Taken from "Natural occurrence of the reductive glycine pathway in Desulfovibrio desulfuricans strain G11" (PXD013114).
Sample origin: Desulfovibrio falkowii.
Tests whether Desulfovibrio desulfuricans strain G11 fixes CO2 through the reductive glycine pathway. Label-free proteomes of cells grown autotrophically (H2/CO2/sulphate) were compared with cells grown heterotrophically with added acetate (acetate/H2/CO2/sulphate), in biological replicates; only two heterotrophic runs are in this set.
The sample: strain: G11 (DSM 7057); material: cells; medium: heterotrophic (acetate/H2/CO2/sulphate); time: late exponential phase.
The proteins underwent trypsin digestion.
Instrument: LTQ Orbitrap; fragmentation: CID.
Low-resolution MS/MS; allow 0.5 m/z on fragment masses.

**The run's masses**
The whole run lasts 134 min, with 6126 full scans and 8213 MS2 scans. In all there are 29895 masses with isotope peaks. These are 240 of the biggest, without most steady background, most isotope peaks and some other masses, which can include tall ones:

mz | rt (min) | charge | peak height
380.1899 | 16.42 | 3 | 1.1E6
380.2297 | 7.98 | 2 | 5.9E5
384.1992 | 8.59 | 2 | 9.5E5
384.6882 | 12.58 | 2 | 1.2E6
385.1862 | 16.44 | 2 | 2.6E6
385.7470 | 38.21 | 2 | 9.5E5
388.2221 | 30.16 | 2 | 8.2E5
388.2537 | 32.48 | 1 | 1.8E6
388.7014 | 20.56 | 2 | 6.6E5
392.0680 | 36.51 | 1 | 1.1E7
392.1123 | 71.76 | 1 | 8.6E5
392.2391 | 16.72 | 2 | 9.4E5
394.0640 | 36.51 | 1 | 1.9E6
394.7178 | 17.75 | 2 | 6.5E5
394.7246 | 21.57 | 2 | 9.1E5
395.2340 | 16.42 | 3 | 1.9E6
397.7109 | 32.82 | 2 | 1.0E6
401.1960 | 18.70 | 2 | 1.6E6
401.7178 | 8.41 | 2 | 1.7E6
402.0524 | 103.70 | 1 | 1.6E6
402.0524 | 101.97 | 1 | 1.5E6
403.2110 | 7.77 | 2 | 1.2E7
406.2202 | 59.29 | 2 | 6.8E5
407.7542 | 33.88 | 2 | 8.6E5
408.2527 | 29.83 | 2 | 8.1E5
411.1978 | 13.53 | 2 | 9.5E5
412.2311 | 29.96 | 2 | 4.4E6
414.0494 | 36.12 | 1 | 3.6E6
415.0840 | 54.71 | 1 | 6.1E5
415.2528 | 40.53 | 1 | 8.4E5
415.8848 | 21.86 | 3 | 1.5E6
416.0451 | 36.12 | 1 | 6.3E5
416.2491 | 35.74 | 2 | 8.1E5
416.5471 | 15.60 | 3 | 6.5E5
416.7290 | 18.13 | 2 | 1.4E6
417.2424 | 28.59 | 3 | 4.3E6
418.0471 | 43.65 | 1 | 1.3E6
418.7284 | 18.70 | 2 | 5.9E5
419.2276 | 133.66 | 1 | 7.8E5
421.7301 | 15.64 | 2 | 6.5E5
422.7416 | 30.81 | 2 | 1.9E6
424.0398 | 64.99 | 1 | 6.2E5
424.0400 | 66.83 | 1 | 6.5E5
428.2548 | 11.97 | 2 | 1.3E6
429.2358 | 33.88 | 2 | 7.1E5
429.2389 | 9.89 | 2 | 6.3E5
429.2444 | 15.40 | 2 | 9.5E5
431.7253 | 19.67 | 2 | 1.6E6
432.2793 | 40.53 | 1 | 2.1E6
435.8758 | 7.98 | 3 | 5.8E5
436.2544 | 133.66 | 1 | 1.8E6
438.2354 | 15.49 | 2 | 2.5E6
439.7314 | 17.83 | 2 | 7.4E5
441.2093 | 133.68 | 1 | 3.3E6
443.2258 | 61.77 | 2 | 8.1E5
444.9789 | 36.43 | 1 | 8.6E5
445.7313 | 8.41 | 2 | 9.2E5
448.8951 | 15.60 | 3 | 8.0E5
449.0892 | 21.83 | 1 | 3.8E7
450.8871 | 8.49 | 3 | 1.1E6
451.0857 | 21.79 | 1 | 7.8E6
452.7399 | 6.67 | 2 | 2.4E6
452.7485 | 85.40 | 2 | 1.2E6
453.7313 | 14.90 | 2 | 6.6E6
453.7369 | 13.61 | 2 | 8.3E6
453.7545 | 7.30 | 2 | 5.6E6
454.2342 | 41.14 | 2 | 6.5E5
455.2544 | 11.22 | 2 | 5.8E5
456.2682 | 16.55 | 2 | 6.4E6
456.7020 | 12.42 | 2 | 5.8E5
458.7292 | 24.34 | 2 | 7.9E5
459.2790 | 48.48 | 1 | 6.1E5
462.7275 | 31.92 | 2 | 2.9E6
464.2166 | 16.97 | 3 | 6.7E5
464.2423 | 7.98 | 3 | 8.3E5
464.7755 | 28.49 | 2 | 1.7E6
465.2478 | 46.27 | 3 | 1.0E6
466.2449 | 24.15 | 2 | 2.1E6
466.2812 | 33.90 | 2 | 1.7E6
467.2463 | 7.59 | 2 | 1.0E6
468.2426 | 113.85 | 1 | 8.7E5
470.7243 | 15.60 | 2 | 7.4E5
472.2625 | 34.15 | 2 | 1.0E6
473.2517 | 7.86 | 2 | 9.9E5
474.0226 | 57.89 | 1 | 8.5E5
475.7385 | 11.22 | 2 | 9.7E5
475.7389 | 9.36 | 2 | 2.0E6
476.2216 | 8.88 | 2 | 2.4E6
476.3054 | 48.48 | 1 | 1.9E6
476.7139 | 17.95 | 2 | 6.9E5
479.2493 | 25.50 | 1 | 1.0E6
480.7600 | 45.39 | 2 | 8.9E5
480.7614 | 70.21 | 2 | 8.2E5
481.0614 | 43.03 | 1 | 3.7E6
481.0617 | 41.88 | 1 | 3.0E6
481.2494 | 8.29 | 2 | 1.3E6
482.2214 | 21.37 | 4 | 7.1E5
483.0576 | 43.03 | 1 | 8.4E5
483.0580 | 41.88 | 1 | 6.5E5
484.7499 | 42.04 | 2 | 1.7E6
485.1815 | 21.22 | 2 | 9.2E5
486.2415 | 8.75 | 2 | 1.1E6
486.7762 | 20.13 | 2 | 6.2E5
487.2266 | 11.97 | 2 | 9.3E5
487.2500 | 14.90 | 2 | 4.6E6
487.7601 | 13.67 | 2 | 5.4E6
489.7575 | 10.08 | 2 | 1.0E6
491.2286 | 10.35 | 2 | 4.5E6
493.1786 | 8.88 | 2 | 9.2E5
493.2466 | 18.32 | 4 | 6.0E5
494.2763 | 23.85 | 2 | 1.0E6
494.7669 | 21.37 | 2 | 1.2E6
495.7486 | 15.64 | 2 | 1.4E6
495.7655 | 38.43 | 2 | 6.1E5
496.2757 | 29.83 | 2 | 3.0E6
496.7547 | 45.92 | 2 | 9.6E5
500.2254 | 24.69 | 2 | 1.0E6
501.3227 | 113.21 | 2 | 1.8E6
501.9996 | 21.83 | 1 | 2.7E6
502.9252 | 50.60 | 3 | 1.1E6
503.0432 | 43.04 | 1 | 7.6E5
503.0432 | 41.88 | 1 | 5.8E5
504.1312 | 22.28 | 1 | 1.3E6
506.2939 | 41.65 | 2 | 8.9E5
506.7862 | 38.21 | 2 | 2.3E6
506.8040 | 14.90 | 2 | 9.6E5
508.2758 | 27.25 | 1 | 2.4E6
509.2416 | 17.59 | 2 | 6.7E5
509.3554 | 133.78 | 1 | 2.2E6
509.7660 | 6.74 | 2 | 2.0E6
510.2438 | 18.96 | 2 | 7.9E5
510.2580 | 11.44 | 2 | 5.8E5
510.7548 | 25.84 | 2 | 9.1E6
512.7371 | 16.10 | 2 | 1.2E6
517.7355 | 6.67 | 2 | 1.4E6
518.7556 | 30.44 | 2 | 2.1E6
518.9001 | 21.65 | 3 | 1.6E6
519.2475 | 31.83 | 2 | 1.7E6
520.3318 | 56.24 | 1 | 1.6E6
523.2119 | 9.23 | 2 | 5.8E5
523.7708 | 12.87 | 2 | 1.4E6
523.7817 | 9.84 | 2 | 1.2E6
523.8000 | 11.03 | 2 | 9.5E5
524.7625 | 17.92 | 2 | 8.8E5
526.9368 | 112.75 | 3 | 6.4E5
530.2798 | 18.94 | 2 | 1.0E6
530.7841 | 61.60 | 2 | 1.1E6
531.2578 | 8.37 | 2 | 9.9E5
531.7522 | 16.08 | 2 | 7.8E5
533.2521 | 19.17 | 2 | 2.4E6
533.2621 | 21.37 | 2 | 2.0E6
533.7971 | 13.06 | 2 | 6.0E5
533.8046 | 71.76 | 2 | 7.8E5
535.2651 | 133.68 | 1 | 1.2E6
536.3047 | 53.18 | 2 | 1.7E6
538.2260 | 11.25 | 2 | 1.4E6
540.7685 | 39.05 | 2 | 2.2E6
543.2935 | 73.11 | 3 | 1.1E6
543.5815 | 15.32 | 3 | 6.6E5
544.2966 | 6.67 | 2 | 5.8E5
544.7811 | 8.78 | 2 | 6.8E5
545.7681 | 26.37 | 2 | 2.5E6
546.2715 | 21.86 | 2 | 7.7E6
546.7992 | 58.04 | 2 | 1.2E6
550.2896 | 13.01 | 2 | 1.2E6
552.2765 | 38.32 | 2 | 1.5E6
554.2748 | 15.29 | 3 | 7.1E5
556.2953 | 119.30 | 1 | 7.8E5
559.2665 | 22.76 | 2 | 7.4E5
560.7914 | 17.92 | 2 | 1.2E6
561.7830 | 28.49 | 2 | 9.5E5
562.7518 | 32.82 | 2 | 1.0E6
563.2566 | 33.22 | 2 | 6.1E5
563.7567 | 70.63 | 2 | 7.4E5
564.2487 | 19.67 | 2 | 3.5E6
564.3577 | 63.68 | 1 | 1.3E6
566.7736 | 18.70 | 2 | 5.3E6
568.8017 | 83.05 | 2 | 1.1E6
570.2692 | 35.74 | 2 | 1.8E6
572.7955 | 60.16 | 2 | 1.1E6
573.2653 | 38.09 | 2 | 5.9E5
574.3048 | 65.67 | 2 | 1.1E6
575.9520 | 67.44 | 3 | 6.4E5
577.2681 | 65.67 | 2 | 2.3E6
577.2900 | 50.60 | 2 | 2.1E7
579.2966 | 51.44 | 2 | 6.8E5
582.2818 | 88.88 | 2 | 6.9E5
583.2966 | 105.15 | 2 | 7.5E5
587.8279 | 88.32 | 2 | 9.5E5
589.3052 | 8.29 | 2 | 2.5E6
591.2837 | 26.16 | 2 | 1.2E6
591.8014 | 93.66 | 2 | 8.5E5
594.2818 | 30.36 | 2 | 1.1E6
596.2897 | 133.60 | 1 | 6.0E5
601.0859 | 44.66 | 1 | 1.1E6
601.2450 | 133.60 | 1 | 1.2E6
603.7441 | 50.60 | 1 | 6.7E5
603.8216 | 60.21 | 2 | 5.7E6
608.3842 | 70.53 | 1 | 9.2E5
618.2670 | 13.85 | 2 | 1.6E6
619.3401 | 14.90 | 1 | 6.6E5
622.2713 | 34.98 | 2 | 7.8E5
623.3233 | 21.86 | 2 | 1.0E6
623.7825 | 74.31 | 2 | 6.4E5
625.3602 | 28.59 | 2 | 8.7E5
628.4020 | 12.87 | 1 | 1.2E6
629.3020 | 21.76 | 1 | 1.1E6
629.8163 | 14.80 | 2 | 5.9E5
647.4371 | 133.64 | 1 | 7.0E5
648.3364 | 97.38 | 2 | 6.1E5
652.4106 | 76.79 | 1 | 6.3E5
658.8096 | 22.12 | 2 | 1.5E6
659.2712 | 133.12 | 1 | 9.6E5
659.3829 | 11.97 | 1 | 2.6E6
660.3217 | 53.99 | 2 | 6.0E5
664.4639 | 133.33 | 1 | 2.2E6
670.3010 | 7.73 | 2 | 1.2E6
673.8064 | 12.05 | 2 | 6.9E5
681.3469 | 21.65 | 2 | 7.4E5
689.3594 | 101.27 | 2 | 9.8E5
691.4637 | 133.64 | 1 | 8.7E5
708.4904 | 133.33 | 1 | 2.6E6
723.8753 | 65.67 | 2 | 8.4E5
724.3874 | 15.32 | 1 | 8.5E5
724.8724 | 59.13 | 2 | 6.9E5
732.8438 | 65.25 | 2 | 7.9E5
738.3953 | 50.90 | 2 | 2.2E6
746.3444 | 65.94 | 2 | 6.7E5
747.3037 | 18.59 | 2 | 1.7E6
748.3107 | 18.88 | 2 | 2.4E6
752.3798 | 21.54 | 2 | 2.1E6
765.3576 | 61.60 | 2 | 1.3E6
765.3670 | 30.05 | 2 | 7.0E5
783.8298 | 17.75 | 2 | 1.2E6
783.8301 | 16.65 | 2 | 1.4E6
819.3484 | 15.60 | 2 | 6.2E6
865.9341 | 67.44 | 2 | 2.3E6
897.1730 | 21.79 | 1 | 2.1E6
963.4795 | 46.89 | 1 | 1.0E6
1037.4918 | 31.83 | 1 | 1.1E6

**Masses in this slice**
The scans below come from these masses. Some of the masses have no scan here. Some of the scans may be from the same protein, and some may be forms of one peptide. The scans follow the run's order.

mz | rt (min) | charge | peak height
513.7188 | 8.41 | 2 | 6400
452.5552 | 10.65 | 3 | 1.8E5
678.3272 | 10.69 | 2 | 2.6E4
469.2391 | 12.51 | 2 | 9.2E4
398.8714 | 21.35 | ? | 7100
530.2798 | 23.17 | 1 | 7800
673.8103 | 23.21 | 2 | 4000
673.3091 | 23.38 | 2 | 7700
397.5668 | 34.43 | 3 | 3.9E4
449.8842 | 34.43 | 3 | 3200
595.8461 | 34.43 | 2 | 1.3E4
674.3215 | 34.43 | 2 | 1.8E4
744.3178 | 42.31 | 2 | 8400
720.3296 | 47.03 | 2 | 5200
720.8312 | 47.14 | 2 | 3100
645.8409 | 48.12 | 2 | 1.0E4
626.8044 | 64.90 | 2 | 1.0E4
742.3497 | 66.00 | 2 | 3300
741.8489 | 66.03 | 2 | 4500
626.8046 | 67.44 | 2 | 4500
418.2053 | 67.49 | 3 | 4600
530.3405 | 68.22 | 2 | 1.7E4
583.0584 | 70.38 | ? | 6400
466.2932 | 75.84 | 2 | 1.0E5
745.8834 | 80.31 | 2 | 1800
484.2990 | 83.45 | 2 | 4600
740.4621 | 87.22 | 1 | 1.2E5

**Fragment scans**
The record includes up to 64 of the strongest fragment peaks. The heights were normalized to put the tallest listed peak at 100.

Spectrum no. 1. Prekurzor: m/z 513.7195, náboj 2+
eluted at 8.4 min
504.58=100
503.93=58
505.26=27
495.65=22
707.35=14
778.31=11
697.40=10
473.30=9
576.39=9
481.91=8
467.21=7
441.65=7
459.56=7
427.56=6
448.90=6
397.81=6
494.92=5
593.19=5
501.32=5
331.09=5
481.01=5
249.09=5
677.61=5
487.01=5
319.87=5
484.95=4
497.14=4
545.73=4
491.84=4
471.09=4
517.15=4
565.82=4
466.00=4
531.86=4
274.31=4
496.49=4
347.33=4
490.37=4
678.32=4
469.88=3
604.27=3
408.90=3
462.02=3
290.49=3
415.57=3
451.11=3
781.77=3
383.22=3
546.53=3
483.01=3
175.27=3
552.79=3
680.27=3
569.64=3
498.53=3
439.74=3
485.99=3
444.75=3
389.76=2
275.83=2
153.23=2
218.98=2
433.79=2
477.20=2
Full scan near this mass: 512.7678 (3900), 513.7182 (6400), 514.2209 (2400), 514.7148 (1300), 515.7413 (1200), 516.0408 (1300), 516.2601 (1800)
Leading candidate: M[+15.9949]TAMDNATR
Certainty: secure
From: ATP synthase gamma chain (atpG, A0ABQ0ECP6)
Peak labels: 347.33 -> y3, 576.39 -> y5, 707.35 -> y6, 778.31 -> y7, 249.09 -> b2, 451.11 -> b4, 680.27 -> b6, 504.58 -> precursor-18^2

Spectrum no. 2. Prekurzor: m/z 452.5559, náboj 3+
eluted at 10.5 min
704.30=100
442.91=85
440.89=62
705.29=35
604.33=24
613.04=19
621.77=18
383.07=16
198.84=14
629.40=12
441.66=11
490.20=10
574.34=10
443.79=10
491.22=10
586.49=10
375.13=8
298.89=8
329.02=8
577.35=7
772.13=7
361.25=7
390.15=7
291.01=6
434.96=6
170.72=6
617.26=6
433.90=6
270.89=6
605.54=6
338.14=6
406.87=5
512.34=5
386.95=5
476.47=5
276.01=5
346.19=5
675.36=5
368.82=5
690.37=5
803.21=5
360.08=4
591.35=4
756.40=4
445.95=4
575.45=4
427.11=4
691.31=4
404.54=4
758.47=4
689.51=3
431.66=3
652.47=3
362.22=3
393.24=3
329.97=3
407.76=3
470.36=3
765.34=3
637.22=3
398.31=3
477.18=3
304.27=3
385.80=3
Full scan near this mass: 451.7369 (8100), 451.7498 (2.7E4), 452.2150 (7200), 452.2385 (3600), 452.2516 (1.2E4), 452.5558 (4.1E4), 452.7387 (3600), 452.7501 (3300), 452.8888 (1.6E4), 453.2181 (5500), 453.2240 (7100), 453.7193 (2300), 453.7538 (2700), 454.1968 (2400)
Leading candidate: IADHAEQTDVTR
Certainty: probable
From: ATP synthase epsilon chain (atpC, A0ABQ0ED09)
Peak labels: 375.13 -> y3, 490.20 -> y4, 586.49 -> y10^2, 621.77 -> y11^2, 637.22 -> b6, 765.34 -> b7, 383.07 -> b7^2, 574.34 -> y5-17, 613.04 -> y11-18^2, 575.45 -> y5-17 M+1

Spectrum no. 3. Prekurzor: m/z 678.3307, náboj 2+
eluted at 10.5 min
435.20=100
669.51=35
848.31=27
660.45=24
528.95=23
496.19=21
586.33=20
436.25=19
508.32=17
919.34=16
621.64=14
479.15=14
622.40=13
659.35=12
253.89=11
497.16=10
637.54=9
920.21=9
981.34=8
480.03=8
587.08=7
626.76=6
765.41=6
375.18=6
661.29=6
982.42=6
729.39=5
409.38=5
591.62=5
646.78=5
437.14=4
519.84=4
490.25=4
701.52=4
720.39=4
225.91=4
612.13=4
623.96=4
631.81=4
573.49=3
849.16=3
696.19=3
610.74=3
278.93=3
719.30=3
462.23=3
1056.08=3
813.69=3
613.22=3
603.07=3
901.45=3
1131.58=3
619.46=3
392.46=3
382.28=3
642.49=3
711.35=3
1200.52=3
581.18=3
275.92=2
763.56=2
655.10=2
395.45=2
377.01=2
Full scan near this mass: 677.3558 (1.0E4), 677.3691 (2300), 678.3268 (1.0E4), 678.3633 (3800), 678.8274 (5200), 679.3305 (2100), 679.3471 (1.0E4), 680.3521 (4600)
The same neutral mass as scan 2, at another charge and at about the same time. Shared peaks include that scan's b7, y3, y10^2 and y11^2.
Leading candidate: IADHAEQTDVTR
Certainty: secure
From: ATP synthase epsilon chain (atpC, A0ABQ0ED09)
Peak labels: 375.18 -> y3, 719.30 -> y6, 919.34 -> y8, 528.95 -> y9^2, 586.33 -> y10^2, 621.64 -> y11^2, 508.32 -> b5, 765.41 -> b7, 981.34 -> b9, 901.45 -> y8-18, 848.31 -> y7 or b8-18, 669.51 -> precursor-18^2, 920.21 -> y8 M+1, 982.42 -> b9 M+1

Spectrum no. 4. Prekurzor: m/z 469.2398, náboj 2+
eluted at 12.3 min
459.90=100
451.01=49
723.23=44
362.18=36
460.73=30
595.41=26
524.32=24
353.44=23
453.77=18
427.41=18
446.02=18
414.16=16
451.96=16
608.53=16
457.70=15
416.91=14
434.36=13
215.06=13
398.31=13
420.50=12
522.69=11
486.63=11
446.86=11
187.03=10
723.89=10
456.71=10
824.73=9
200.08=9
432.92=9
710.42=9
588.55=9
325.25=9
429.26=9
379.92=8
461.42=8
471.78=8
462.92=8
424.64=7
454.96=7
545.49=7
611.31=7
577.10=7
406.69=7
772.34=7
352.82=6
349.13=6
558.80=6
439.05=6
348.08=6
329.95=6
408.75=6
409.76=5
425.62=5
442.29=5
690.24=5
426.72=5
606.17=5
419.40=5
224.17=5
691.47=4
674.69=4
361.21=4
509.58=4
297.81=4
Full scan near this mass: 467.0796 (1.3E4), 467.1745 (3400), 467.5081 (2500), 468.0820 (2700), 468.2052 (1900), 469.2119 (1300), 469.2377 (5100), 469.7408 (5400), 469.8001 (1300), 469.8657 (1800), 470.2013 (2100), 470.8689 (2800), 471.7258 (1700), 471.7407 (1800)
Leading candidate: ITQAYADR
Certainty: secure
From: ATP synthase gamma chain (atpG, A0ABQ0ECP6)
Peak labels: 361.21 -> y3, 524.32 -> y4, 723.23 -> y6, 362.18 -> y6^2, 215.06 -> b2, 414.16 -> b4, 187.03 -> a2, 459.90 -> precursor-18^2

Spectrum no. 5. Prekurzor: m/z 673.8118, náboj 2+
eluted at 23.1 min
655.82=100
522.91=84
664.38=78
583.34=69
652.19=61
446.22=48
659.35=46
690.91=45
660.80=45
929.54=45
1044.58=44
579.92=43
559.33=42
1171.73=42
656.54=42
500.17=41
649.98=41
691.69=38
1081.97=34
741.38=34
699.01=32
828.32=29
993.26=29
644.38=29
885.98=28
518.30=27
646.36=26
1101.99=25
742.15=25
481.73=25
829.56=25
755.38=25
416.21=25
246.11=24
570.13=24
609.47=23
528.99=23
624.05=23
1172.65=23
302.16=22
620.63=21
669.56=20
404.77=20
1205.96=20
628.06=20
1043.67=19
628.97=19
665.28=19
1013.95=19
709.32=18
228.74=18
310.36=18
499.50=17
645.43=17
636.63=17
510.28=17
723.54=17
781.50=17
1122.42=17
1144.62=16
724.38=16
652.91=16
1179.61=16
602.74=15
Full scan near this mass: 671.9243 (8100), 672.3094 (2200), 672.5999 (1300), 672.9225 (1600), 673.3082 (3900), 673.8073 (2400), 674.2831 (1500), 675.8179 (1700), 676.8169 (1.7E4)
Leading candidate: GMLDTSASEHAAR with an M+1 precursor
Certainty: secure
From: ATP synthase gamma chain (atpG, A0ABQ0ECP6)
Peak labels: 246.11 -> y2, 583.34 -> y5, 741.38 -> y7, 828.32 -> y8, 929.54 -> y9, 1044.58 -> y10, 522.91 -> y10^2, 302.16 -> b3, 518.30 -> b5, 664.38 -> precursor-18^2

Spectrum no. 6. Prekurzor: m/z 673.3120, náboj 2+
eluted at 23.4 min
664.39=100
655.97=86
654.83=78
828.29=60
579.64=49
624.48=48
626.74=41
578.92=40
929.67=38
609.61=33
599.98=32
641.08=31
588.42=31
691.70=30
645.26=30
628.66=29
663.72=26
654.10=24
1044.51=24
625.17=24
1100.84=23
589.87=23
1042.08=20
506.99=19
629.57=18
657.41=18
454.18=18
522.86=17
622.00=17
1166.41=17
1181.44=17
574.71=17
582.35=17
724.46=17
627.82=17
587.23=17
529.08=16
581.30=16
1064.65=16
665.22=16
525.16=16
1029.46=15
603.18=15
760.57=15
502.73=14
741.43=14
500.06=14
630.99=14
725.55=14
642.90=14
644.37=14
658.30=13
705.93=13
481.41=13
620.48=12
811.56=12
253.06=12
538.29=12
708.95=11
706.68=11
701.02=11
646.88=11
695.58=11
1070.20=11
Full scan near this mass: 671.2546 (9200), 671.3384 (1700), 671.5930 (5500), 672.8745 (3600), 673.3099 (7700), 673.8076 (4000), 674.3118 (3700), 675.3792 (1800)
Leading candidate: GMLDTSASEHAAR
Certainty: secure
From: ATP synthase gamma chain (atpG, A0ABQ0ECP6)
Peak labels: 454.18 -> y4, 741.43 -> y7, 828.29 -> y8, 929.67 -> y9, 1044.51 -> y10, 522.86 -> y10^2, 579.64 -> y11^2, 1029.46 -> b10, 724.46 -> y7-17, 664.39 -> precursor-18^2

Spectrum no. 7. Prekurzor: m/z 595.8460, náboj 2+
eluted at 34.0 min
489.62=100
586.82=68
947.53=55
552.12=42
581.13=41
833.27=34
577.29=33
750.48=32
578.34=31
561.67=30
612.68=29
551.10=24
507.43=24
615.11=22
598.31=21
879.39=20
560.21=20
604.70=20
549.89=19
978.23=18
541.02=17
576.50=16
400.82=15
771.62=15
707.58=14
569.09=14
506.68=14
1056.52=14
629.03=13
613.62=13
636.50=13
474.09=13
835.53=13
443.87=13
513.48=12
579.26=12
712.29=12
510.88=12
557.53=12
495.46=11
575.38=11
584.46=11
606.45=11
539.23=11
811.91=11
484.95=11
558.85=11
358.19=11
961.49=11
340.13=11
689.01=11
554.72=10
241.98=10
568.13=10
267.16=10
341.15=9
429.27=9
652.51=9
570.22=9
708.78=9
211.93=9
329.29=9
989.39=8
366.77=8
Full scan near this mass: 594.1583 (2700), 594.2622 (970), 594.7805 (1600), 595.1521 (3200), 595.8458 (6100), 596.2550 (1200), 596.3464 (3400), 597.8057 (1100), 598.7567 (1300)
Leading candidate: LVVEHALANPK
Certainty: secure
From: Thioredoxin reductase (Defa_26060, A0ABQ0EBW0)
Peak labels: 358.19 -> y3, 429.27 -> y4, 750.48 -> y7, 879.39 -> y8, 489.62 -> y9^2, 539.23 -> y10^2, 833.27 -> b8, 947.53 -> b9, 340.13 -> y3-18, 961.49 -> y9-17, 560.21 -> b5-18, 586.82 -> precursor-18^2

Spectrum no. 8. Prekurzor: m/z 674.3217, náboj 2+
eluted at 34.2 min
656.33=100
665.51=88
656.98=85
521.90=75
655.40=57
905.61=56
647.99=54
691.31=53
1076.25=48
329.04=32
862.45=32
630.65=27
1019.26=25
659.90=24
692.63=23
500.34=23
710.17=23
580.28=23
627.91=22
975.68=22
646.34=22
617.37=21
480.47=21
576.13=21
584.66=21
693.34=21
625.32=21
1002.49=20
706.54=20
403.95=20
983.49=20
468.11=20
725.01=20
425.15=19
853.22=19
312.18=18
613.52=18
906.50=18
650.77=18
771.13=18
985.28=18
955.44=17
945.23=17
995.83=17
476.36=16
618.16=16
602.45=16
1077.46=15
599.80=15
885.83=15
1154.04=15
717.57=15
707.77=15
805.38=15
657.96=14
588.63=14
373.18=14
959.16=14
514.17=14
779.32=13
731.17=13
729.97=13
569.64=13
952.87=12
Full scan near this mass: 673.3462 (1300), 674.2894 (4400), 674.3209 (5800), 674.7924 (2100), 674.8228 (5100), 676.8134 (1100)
Leading candidate: NNGSIGNNTFPGR
Certainty: secure
From: Large ribosomal subunit protein uL3 (rplC, A0ABQ0E9U7)
Peak labels: 329.04 -> y3, 476.36 -> y4, 691.31 -> y6, 805.38 -> y7, 862.45 -> y8, 617.37 -> y12^2, 373.18 -> b4, 656.98 -> b7, 771.13 -> b8, 1019.26 -> b10, 468.11 -> b5-18, 665.51 -> precursor-18^2, 657.96 -> b7 M+1

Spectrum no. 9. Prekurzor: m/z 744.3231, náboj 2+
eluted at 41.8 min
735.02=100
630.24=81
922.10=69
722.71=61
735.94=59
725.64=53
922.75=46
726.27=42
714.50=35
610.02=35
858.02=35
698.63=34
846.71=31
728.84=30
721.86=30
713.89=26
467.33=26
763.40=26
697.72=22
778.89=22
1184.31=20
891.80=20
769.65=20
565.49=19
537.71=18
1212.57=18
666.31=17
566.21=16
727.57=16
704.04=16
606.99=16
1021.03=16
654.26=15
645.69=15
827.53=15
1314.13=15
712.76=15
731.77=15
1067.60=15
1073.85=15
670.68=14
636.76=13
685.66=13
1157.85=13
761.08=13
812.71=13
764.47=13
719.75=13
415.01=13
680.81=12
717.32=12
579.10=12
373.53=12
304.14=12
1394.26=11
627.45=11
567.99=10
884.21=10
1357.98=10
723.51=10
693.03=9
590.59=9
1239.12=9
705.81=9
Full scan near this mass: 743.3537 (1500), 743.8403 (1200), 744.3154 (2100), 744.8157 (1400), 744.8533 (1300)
Leading candidate: C[+71.0371]EYVYEPQEEK
Certainty: secure
From: ATP synthase gamma chain (atpG, A0ABQ0ECP6)
Peak labels: 630.24 -> y5, 922.10 -> y7, 1021.03 -> y8, 1184.31 -> y9, 304.14 -> b2, 566.21 -> b4, 728.84 -> b5, 858.02 -> b6, 735.02 -> precursor-18^2

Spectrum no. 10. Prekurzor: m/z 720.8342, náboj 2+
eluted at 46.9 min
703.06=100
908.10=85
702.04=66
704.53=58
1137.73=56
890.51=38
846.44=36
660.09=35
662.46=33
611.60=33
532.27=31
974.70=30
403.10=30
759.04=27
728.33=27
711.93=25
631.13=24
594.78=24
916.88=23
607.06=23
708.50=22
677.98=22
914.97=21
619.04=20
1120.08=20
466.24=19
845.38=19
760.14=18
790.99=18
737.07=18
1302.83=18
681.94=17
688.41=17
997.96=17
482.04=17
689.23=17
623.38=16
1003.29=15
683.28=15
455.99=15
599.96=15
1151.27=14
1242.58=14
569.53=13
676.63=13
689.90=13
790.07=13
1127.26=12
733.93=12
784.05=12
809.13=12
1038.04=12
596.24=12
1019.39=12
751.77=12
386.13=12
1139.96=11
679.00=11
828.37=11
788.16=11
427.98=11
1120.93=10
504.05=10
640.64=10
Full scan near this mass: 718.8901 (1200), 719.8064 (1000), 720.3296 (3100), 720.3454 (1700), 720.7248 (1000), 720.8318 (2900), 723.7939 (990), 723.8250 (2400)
Leading candidate: C[+71.0371]QYETLVENNR with an M+1 precursor
Certainty: secure
Peak labels: 403.10 -> y3, 532.27 -> y4, 631.13 -> y5, 845.38 -> y7, 974.70 -> y8, 1137.73 -> y9, 466.24 -> b3, 809.13 -> b6, 908.10 -> b7, 1151.27 -> b9, 386.13 -> y3-17, 828.37 -> y7-17, 1019.39 -> b8-18

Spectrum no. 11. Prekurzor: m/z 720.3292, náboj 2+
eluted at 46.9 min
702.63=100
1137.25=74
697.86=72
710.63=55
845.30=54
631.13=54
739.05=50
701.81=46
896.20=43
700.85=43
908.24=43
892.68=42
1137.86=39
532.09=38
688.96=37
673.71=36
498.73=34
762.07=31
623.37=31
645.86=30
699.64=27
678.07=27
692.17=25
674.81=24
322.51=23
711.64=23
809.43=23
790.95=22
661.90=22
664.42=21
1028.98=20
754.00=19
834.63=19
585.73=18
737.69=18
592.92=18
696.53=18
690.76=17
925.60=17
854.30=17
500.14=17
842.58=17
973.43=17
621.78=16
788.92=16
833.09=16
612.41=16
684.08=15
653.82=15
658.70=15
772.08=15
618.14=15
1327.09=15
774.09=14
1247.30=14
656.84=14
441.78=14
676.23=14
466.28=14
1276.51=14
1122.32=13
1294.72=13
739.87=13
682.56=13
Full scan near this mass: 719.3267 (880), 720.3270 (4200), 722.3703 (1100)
Leading candidate: C[+71.0371]QYETLVENNR
Certainty: secure
Peak labels: 532.09 -> y4, 631.13 -> y5, 845.30 -> y7, 1137.25 -> y9, 908.24 -> b7, 678.07 -> b5-18, 1247.30 -> b10-18

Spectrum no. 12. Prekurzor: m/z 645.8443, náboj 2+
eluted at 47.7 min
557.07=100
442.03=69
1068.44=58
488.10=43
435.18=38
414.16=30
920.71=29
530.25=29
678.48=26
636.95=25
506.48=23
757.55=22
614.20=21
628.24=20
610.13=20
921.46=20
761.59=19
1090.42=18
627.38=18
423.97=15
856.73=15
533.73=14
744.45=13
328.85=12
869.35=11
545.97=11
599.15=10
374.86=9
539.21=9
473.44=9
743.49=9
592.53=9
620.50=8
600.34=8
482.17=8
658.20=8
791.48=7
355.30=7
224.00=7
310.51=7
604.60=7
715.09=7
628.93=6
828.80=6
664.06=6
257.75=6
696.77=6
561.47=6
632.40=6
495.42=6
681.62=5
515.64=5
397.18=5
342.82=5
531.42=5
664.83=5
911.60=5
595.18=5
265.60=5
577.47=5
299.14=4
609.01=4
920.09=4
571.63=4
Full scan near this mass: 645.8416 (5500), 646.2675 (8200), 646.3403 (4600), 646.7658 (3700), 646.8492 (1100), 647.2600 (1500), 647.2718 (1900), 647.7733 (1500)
Leading candidate: TVGIYVQGPGSGR
Certainty: secure
From: Small ribosomal subunit protein uS11 (rpsK, A0ABQ0E9H2)
Peak labels: 473.44 -> y5, 530.25 -> y6, 757.55 -> y8, 920.71 -> y9, 545.97 -> y11^2, 761.59 -> b7, 743.49 -> b7-18, 744.45 -> b7-17, 506.48 -> a5, 636.95 -> precursor-18^2, 531.42 -> y6 M+1

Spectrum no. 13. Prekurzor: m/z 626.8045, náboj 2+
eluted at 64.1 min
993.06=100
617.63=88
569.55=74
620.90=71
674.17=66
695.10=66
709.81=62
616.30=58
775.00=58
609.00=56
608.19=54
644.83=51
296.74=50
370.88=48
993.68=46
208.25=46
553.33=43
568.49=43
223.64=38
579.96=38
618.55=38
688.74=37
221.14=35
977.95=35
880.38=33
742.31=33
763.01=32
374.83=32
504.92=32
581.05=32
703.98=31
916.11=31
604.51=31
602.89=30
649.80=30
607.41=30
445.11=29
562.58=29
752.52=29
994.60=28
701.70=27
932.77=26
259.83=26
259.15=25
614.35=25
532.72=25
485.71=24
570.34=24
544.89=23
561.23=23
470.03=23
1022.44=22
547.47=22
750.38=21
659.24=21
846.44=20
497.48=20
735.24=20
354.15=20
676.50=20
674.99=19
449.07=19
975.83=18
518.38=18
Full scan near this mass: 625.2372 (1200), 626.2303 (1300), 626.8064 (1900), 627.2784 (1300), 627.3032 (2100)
Leading candidate: DSGIKDFDDLK
Certainty: secure
From: Amino acid ABC transporter substrate-binding protein (Defa_07580, A0ABQ0E6N3)
Peak labels: 752.52 -> y6, 880.38 -> y7, 993.68 -> y8, 569.55 -> y10^2, 616.30 -> b6, 259.83 -> b3 or y2, 497.48 -> y8^2 or b9^2, 735.24 -> y6-17 or a7, 617.63 -> precursor-18^2, 994.60 -> y8 M+1

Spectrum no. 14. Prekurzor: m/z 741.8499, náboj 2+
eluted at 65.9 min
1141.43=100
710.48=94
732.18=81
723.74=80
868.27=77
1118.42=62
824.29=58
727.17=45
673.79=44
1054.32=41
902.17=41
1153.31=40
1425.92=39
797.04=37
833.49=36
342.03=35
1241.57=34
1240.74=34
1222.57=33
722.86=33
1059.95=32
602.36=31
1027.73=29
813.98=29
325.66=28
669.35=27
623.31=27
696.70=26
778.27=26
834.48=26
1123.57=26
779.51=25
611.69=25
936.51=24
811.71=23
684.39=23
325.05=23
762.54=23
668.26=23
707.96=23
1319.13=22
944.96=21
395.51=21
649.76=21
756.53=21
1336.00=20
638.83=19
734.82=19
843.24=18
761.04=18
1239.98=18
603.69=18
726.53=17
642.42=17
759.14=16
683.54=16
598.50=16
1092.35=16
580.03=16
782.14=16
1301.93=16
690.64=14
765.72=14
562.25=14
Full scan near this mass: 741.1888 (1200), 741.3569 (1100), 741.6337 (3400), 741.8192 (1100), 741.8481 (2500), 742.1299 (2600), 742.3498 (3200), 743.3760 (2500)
Leading candidate: GNAVSWASSGQSGFK
Certainty: secure
From: Small ribosomal subunit protein uS11 (rpsK, A0ABQ0E9H2)
Peak labels: 623.31 -> y6, 710.48 -> y7, 797.04 -> y8, 868.27 -> y9, 1054.32 -> y10, 1141.43 -> y11, 1240.74 -> y12, 342.03 -> b4, 325.05 -> b4-17, 668.26 -> b7-18, 843.24 -> b9-17

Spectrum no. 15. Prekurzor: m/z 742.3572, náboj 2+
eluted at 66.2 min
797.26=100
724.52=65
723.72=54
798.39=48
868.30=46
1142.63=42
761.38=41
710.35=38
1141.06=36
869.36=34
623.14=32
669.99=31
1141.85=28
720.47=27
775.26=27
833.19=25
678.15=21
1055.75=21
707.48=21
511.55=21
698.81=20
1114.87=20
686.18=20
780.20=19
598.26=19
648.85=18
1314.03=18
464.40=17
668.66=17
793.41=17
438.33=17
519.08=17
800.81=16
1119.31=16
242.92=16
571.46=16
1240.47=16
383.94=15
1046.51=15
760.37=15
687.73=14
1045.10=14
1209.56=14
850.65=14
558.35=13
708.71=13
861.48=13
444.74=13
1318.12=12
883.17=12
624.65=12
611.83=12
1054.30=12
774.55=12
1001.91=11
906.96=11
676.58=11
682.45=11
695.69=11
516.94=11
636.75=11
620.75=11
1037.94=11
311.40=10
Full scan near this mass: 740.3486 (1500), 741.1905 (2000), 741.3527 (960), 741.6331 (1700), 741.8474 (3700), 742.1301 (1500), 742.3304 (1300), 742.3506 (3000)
Leading candidate: GNAVSWASSGQSGFK with an M+1 precursor
Certainty: favoured
Not ruled out: GN[+0.9840]AVSWASSGQSGFK - outside chance
From: Small ribosomal subunit protein uS11 (rpsK, A0ABQ0E9H2)
Peak labels, taking the likeliest candidate: 438.33 -> y4, 623.14 -> y6, 710.35 -> y7, 797.26 -> y8, 868.30 -> y9, 1054.30 -> y10, 571.46 -> y11^2, 1240.47 -> y12, 620.75 -> y12^2, 242.92 -> b3, 686.18 -> b7, 598.26 -> b6-17, 798.39 -> y8 M+1

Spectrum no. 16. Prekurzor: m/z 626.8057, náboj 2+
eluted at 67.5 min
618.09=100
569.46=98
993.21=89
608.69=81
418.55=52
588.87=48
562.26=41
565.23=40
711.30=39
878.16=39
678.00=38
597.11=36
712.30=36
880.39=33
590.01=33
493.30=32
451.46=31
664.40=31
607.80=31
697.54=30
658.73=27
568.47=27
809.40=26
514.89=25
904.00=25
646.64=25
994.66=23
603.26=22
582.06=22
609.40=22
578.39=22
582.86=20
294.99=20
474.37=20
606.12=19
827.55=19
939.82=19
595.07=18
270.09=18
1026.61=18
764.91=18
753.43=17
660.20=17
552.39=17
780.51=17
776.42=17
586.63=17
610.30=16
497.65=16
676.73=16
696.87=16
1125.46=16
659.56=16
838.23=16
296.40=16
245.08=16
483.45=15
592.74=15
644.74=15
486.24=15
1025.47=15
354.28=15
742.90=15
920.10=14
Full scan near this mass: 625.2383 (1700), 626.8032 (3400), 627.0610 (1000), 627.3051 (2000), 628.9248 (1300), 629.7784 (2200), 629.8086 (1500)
Leading candidate: DSGIKDFDDLK
Certainty: probable
From: Amino acid ABC transporter substrate-binding protein (Defa_07580, A0ABQ0E6N3)
Peak labels: 880.39 -> y7, 569.46 -> y10^2, 878.16 -> b8, 993.21 -> y8 or b9

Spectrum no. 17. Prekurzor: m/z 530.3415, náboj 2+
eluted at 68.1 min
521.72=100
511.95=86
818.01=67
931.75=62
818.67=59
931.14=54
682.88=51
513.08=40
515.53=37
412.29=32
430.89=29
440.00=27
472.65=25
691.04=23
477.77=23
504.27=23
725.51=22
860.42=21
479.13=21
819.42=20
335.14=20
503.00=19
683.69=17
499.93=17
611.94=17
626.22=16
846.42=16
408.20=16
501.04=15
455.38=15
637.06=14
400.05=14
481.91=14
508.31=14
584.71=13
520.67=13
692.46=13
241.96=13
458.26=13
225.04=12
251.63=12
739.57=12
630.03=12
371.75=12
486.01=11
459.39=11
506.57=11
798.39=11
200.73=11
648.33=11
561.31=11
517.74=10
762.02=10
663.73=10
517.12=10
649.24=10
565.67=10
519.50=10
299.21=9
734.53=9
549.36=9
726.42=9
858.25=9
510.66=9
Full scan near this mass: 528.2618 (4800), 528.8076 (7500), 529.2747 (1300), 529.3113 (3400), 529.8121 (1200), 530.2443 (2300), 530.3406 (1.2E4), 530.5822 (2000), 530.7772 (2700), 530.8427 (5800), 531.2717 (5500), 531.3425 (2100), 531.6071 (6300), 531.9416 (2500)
Leading candidate: KLGISIISTK
Certainty: secure
From: Amino acid ABC transporter substrate-binding protein (Defa_07580, A0ABQ0E6N3)
Peak labels: 335.14 -> y3, 561.31 -> y5, 648.33 -> y6, 818.67 -> y8, 931.75 -> y9, 299.21 -> b3, 412.29 -> b4, 725.51 -> b7, 225.04 -> b2-17, 521.72 -> precursor-18^2, 726.42 -> b7 M+1

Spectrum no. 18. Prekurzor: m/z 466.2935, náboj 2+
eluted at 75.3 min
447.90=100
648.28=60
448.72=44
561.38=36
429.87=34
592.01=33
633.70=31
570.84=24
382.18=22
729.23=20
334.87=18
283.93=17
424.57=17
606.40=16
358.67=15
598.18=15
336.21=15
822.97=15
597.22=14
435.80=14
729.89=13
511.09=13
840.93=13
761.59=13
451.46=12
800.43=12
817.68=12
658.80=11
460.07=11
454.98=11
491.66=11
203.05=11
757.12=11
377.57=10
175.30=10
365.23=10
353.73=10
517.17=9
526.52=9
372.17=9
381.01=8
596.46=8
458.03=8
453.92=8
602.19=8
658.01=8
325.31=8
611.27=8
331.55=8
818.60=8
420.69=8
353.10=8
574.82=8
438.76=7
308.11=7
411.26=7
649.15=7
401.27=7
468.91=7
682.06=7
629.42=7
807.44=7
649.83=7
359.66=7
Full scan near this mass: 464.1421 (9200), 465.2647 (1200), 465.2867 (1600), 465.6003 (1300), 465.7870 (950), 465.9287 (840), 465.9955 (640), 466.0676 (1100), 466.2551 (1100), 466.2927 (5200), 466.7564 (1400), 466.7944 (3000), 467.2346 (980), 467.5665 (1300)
Against scan 17, the neutral mass is about 128.10 Da lighter. Shared peaks include that scan's y3, y5 and y6. Shifted by that mass: that scan's b4 to 283.93 (b3 here), b7 to 597.22 (b6 here).
Leading candidate: LGISIISTK
Certainty: secure
From: Amino acid ABC transporter substrate-binding protein (Defa_07580, A0ABQ0E6N3)
Peak labels: 334.87 -> y3, 447.90 -> y4, 561.38 -> y5, 648.28 -> y6, 283.93 -> b3, 597.22 -> b6, 353.10 -> b4-18, 649.15 -> y6 M+1

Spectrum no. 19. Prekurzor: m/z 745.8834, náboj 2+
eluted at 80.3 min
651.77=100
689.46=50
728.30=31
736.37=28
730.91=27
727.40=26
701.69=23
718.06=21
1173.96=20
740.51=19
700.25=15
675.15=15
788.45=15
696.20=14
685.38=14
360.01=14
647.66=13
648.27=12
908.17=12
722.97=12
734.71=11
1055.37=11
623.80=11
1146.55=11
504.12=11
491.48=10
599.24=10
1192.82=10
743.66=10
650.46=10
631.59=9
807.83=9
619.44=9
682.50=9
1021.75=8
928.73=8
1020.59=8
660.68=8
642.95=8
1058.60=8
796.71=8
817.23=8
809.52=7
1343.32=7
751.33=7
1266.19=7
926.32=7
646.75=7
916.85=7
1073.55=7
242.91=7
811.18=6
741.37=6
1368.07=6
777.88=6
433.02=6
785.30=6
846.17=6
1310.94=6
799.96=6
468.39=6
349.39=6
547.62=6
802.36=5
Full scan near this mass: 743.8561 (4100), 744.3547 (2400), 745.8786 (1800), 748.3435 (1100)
Leading candidate: STPFAAQVAAETAAR
Certainty: secure
From: Small ribosomal subunit protein uS11 (rpsK, A0ABQ0E9H2)
Peak labels: 689.46 -> y7, 788.45 -> y8, 1058.60 -> y11, 651.77 -> y13^2, 504.12 -> b5, 802.36 -> b8, 1073.55 -> b11, 642.95 -> y13-18^2, 685.38 -> b7-18, 785.30 -> b8-17, 926.32 -> b10-18, 1146.55 -> a12

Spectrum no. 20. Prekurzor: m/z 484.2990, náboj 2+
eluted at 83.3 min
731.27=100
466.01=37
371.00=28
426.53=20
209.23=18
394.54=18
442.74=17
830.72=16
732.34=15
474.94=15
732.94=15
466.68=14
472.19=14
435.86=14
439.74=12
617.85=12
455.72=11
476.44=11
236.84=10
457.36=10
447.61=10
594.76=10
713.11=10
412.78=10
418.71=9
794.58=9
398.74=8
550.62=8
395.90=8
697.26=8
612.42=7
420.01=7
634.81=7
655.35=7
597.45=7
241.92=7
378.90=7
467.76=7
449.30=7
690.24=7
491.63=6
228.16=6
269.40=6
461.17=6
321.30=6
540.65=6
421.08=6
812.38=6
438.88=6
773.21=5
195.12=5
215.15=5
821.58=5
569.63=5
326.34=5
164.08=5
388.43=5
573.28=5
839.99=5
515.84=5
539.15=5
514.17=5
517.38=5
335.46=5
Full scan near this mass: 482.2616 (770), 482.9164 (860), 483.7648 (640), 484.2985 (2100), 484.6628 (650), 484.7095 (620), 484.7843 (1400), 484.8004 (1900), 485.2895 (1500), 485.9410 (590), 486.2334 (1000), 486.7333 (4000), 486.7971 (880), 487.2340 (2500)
Leading candidate: unassigned

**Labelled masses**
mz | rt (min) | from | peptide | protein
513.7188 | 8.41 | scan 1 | M[+15.9949]TAMDNATR | atpG
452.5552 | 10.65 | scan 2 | IADHAEQTDVTR | atpC
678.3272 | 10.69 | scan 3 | IADHAEQTDVTR | atpC
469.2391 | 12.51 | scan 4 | ITQAYADR | atpG
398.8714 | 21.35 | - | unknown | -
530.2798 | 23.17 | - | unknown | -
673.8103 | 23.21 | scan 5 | GMLDTSASEHAAR with an M+1 precursor | atpG
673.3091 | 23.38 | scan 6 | GMLDTSASEHAAR | atpG
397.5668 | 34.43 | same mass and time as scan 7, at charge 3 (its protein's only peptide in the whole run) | LVVEHALANPK | Thioredoxin reductase (A0ABQ0EBW0) (rests on one peptide)
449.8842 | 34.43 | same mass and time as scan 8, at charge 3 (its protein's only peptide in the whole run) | NNGSIGNNTFPGR | rplC (rests on one peptide)
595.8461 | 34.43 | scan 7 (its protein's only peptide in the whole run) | LVVEHALANPK | Thioredoxin reductase (A0ABQ0EBW0) (rests on one peptide)
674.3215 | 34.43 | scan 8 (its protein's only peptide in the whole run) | NNGSIGNNTFPGR | rplC (rests on one peptide)
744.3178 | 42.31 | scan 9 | C[+71.0371]EYVYEPQEEK | atpG
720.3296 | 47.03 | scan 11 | C[+71.0371]QYETLVENNR | -
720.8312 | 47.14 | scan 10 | C[+71.0371]QYETLVENNR with an M+1 precursor | -
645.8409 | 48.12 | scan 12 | TVGIYVQGPGSGR | rpsK
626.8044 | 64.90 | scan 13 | DSGIKDFDDLK | Amino acid ABC transporter substrate-binding protein (A0ABQ0E6N3)
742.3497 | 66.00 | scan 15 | GNAVSWASSGQSGFK with an M+1 precursor (uncertain) | rpsK
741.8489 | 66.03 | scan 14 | GNAVSWASSGQSGFK | rpsK
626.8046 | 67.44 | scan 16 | DSGIKDFDDLK | Amino acid ABC transporter substrate-binding protein (A0ABQ0E6N3)
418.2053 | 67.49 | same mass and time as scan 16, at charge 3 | DSGIKDFDDLK | Amino acid ABC transporter substrate-binding protein (A0ABQ0E6N3)
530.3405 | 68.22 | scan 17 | KLGISIISTK | Amino acid ABC transporter substrate-binding protein (A0ABQ0E6N3)
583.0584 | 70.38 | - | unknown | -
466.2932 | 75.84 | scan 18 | LGISIISTK | Amino acid ABC transporter substrate-binding protein (A0ABQ0E6N3)
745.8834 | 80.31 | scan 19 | STPFAAQVAAETAAR | rpsK
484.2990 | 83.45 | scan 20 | unknown | -
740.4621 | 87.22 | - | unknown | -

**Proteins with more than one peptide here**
- Scans 1, 4, 5, 6 and 9: 4 peptides of ATP synthase gamma chain (atpG, A0ABQ0ECP6). These scans cover residues 134-141, 209-219 and 236-257 of its 294 residues.
- Scans 12, 14, 15 and 19: 3 peptides of Small ribosomal subunit protein uS11 (rpsK, A0ABQ0E9H2). These scans cover residues 39-53, 58-72 and 81-93 of its 129 residues.
- Scans 13, 16, 17 and 18: 3 peptides of Amino acid ABC transporter substrate-binding protein (Defa_07580, A0ABQ0E6N3). These scans cover residues 142-152 and 176-185 of its 302 residues.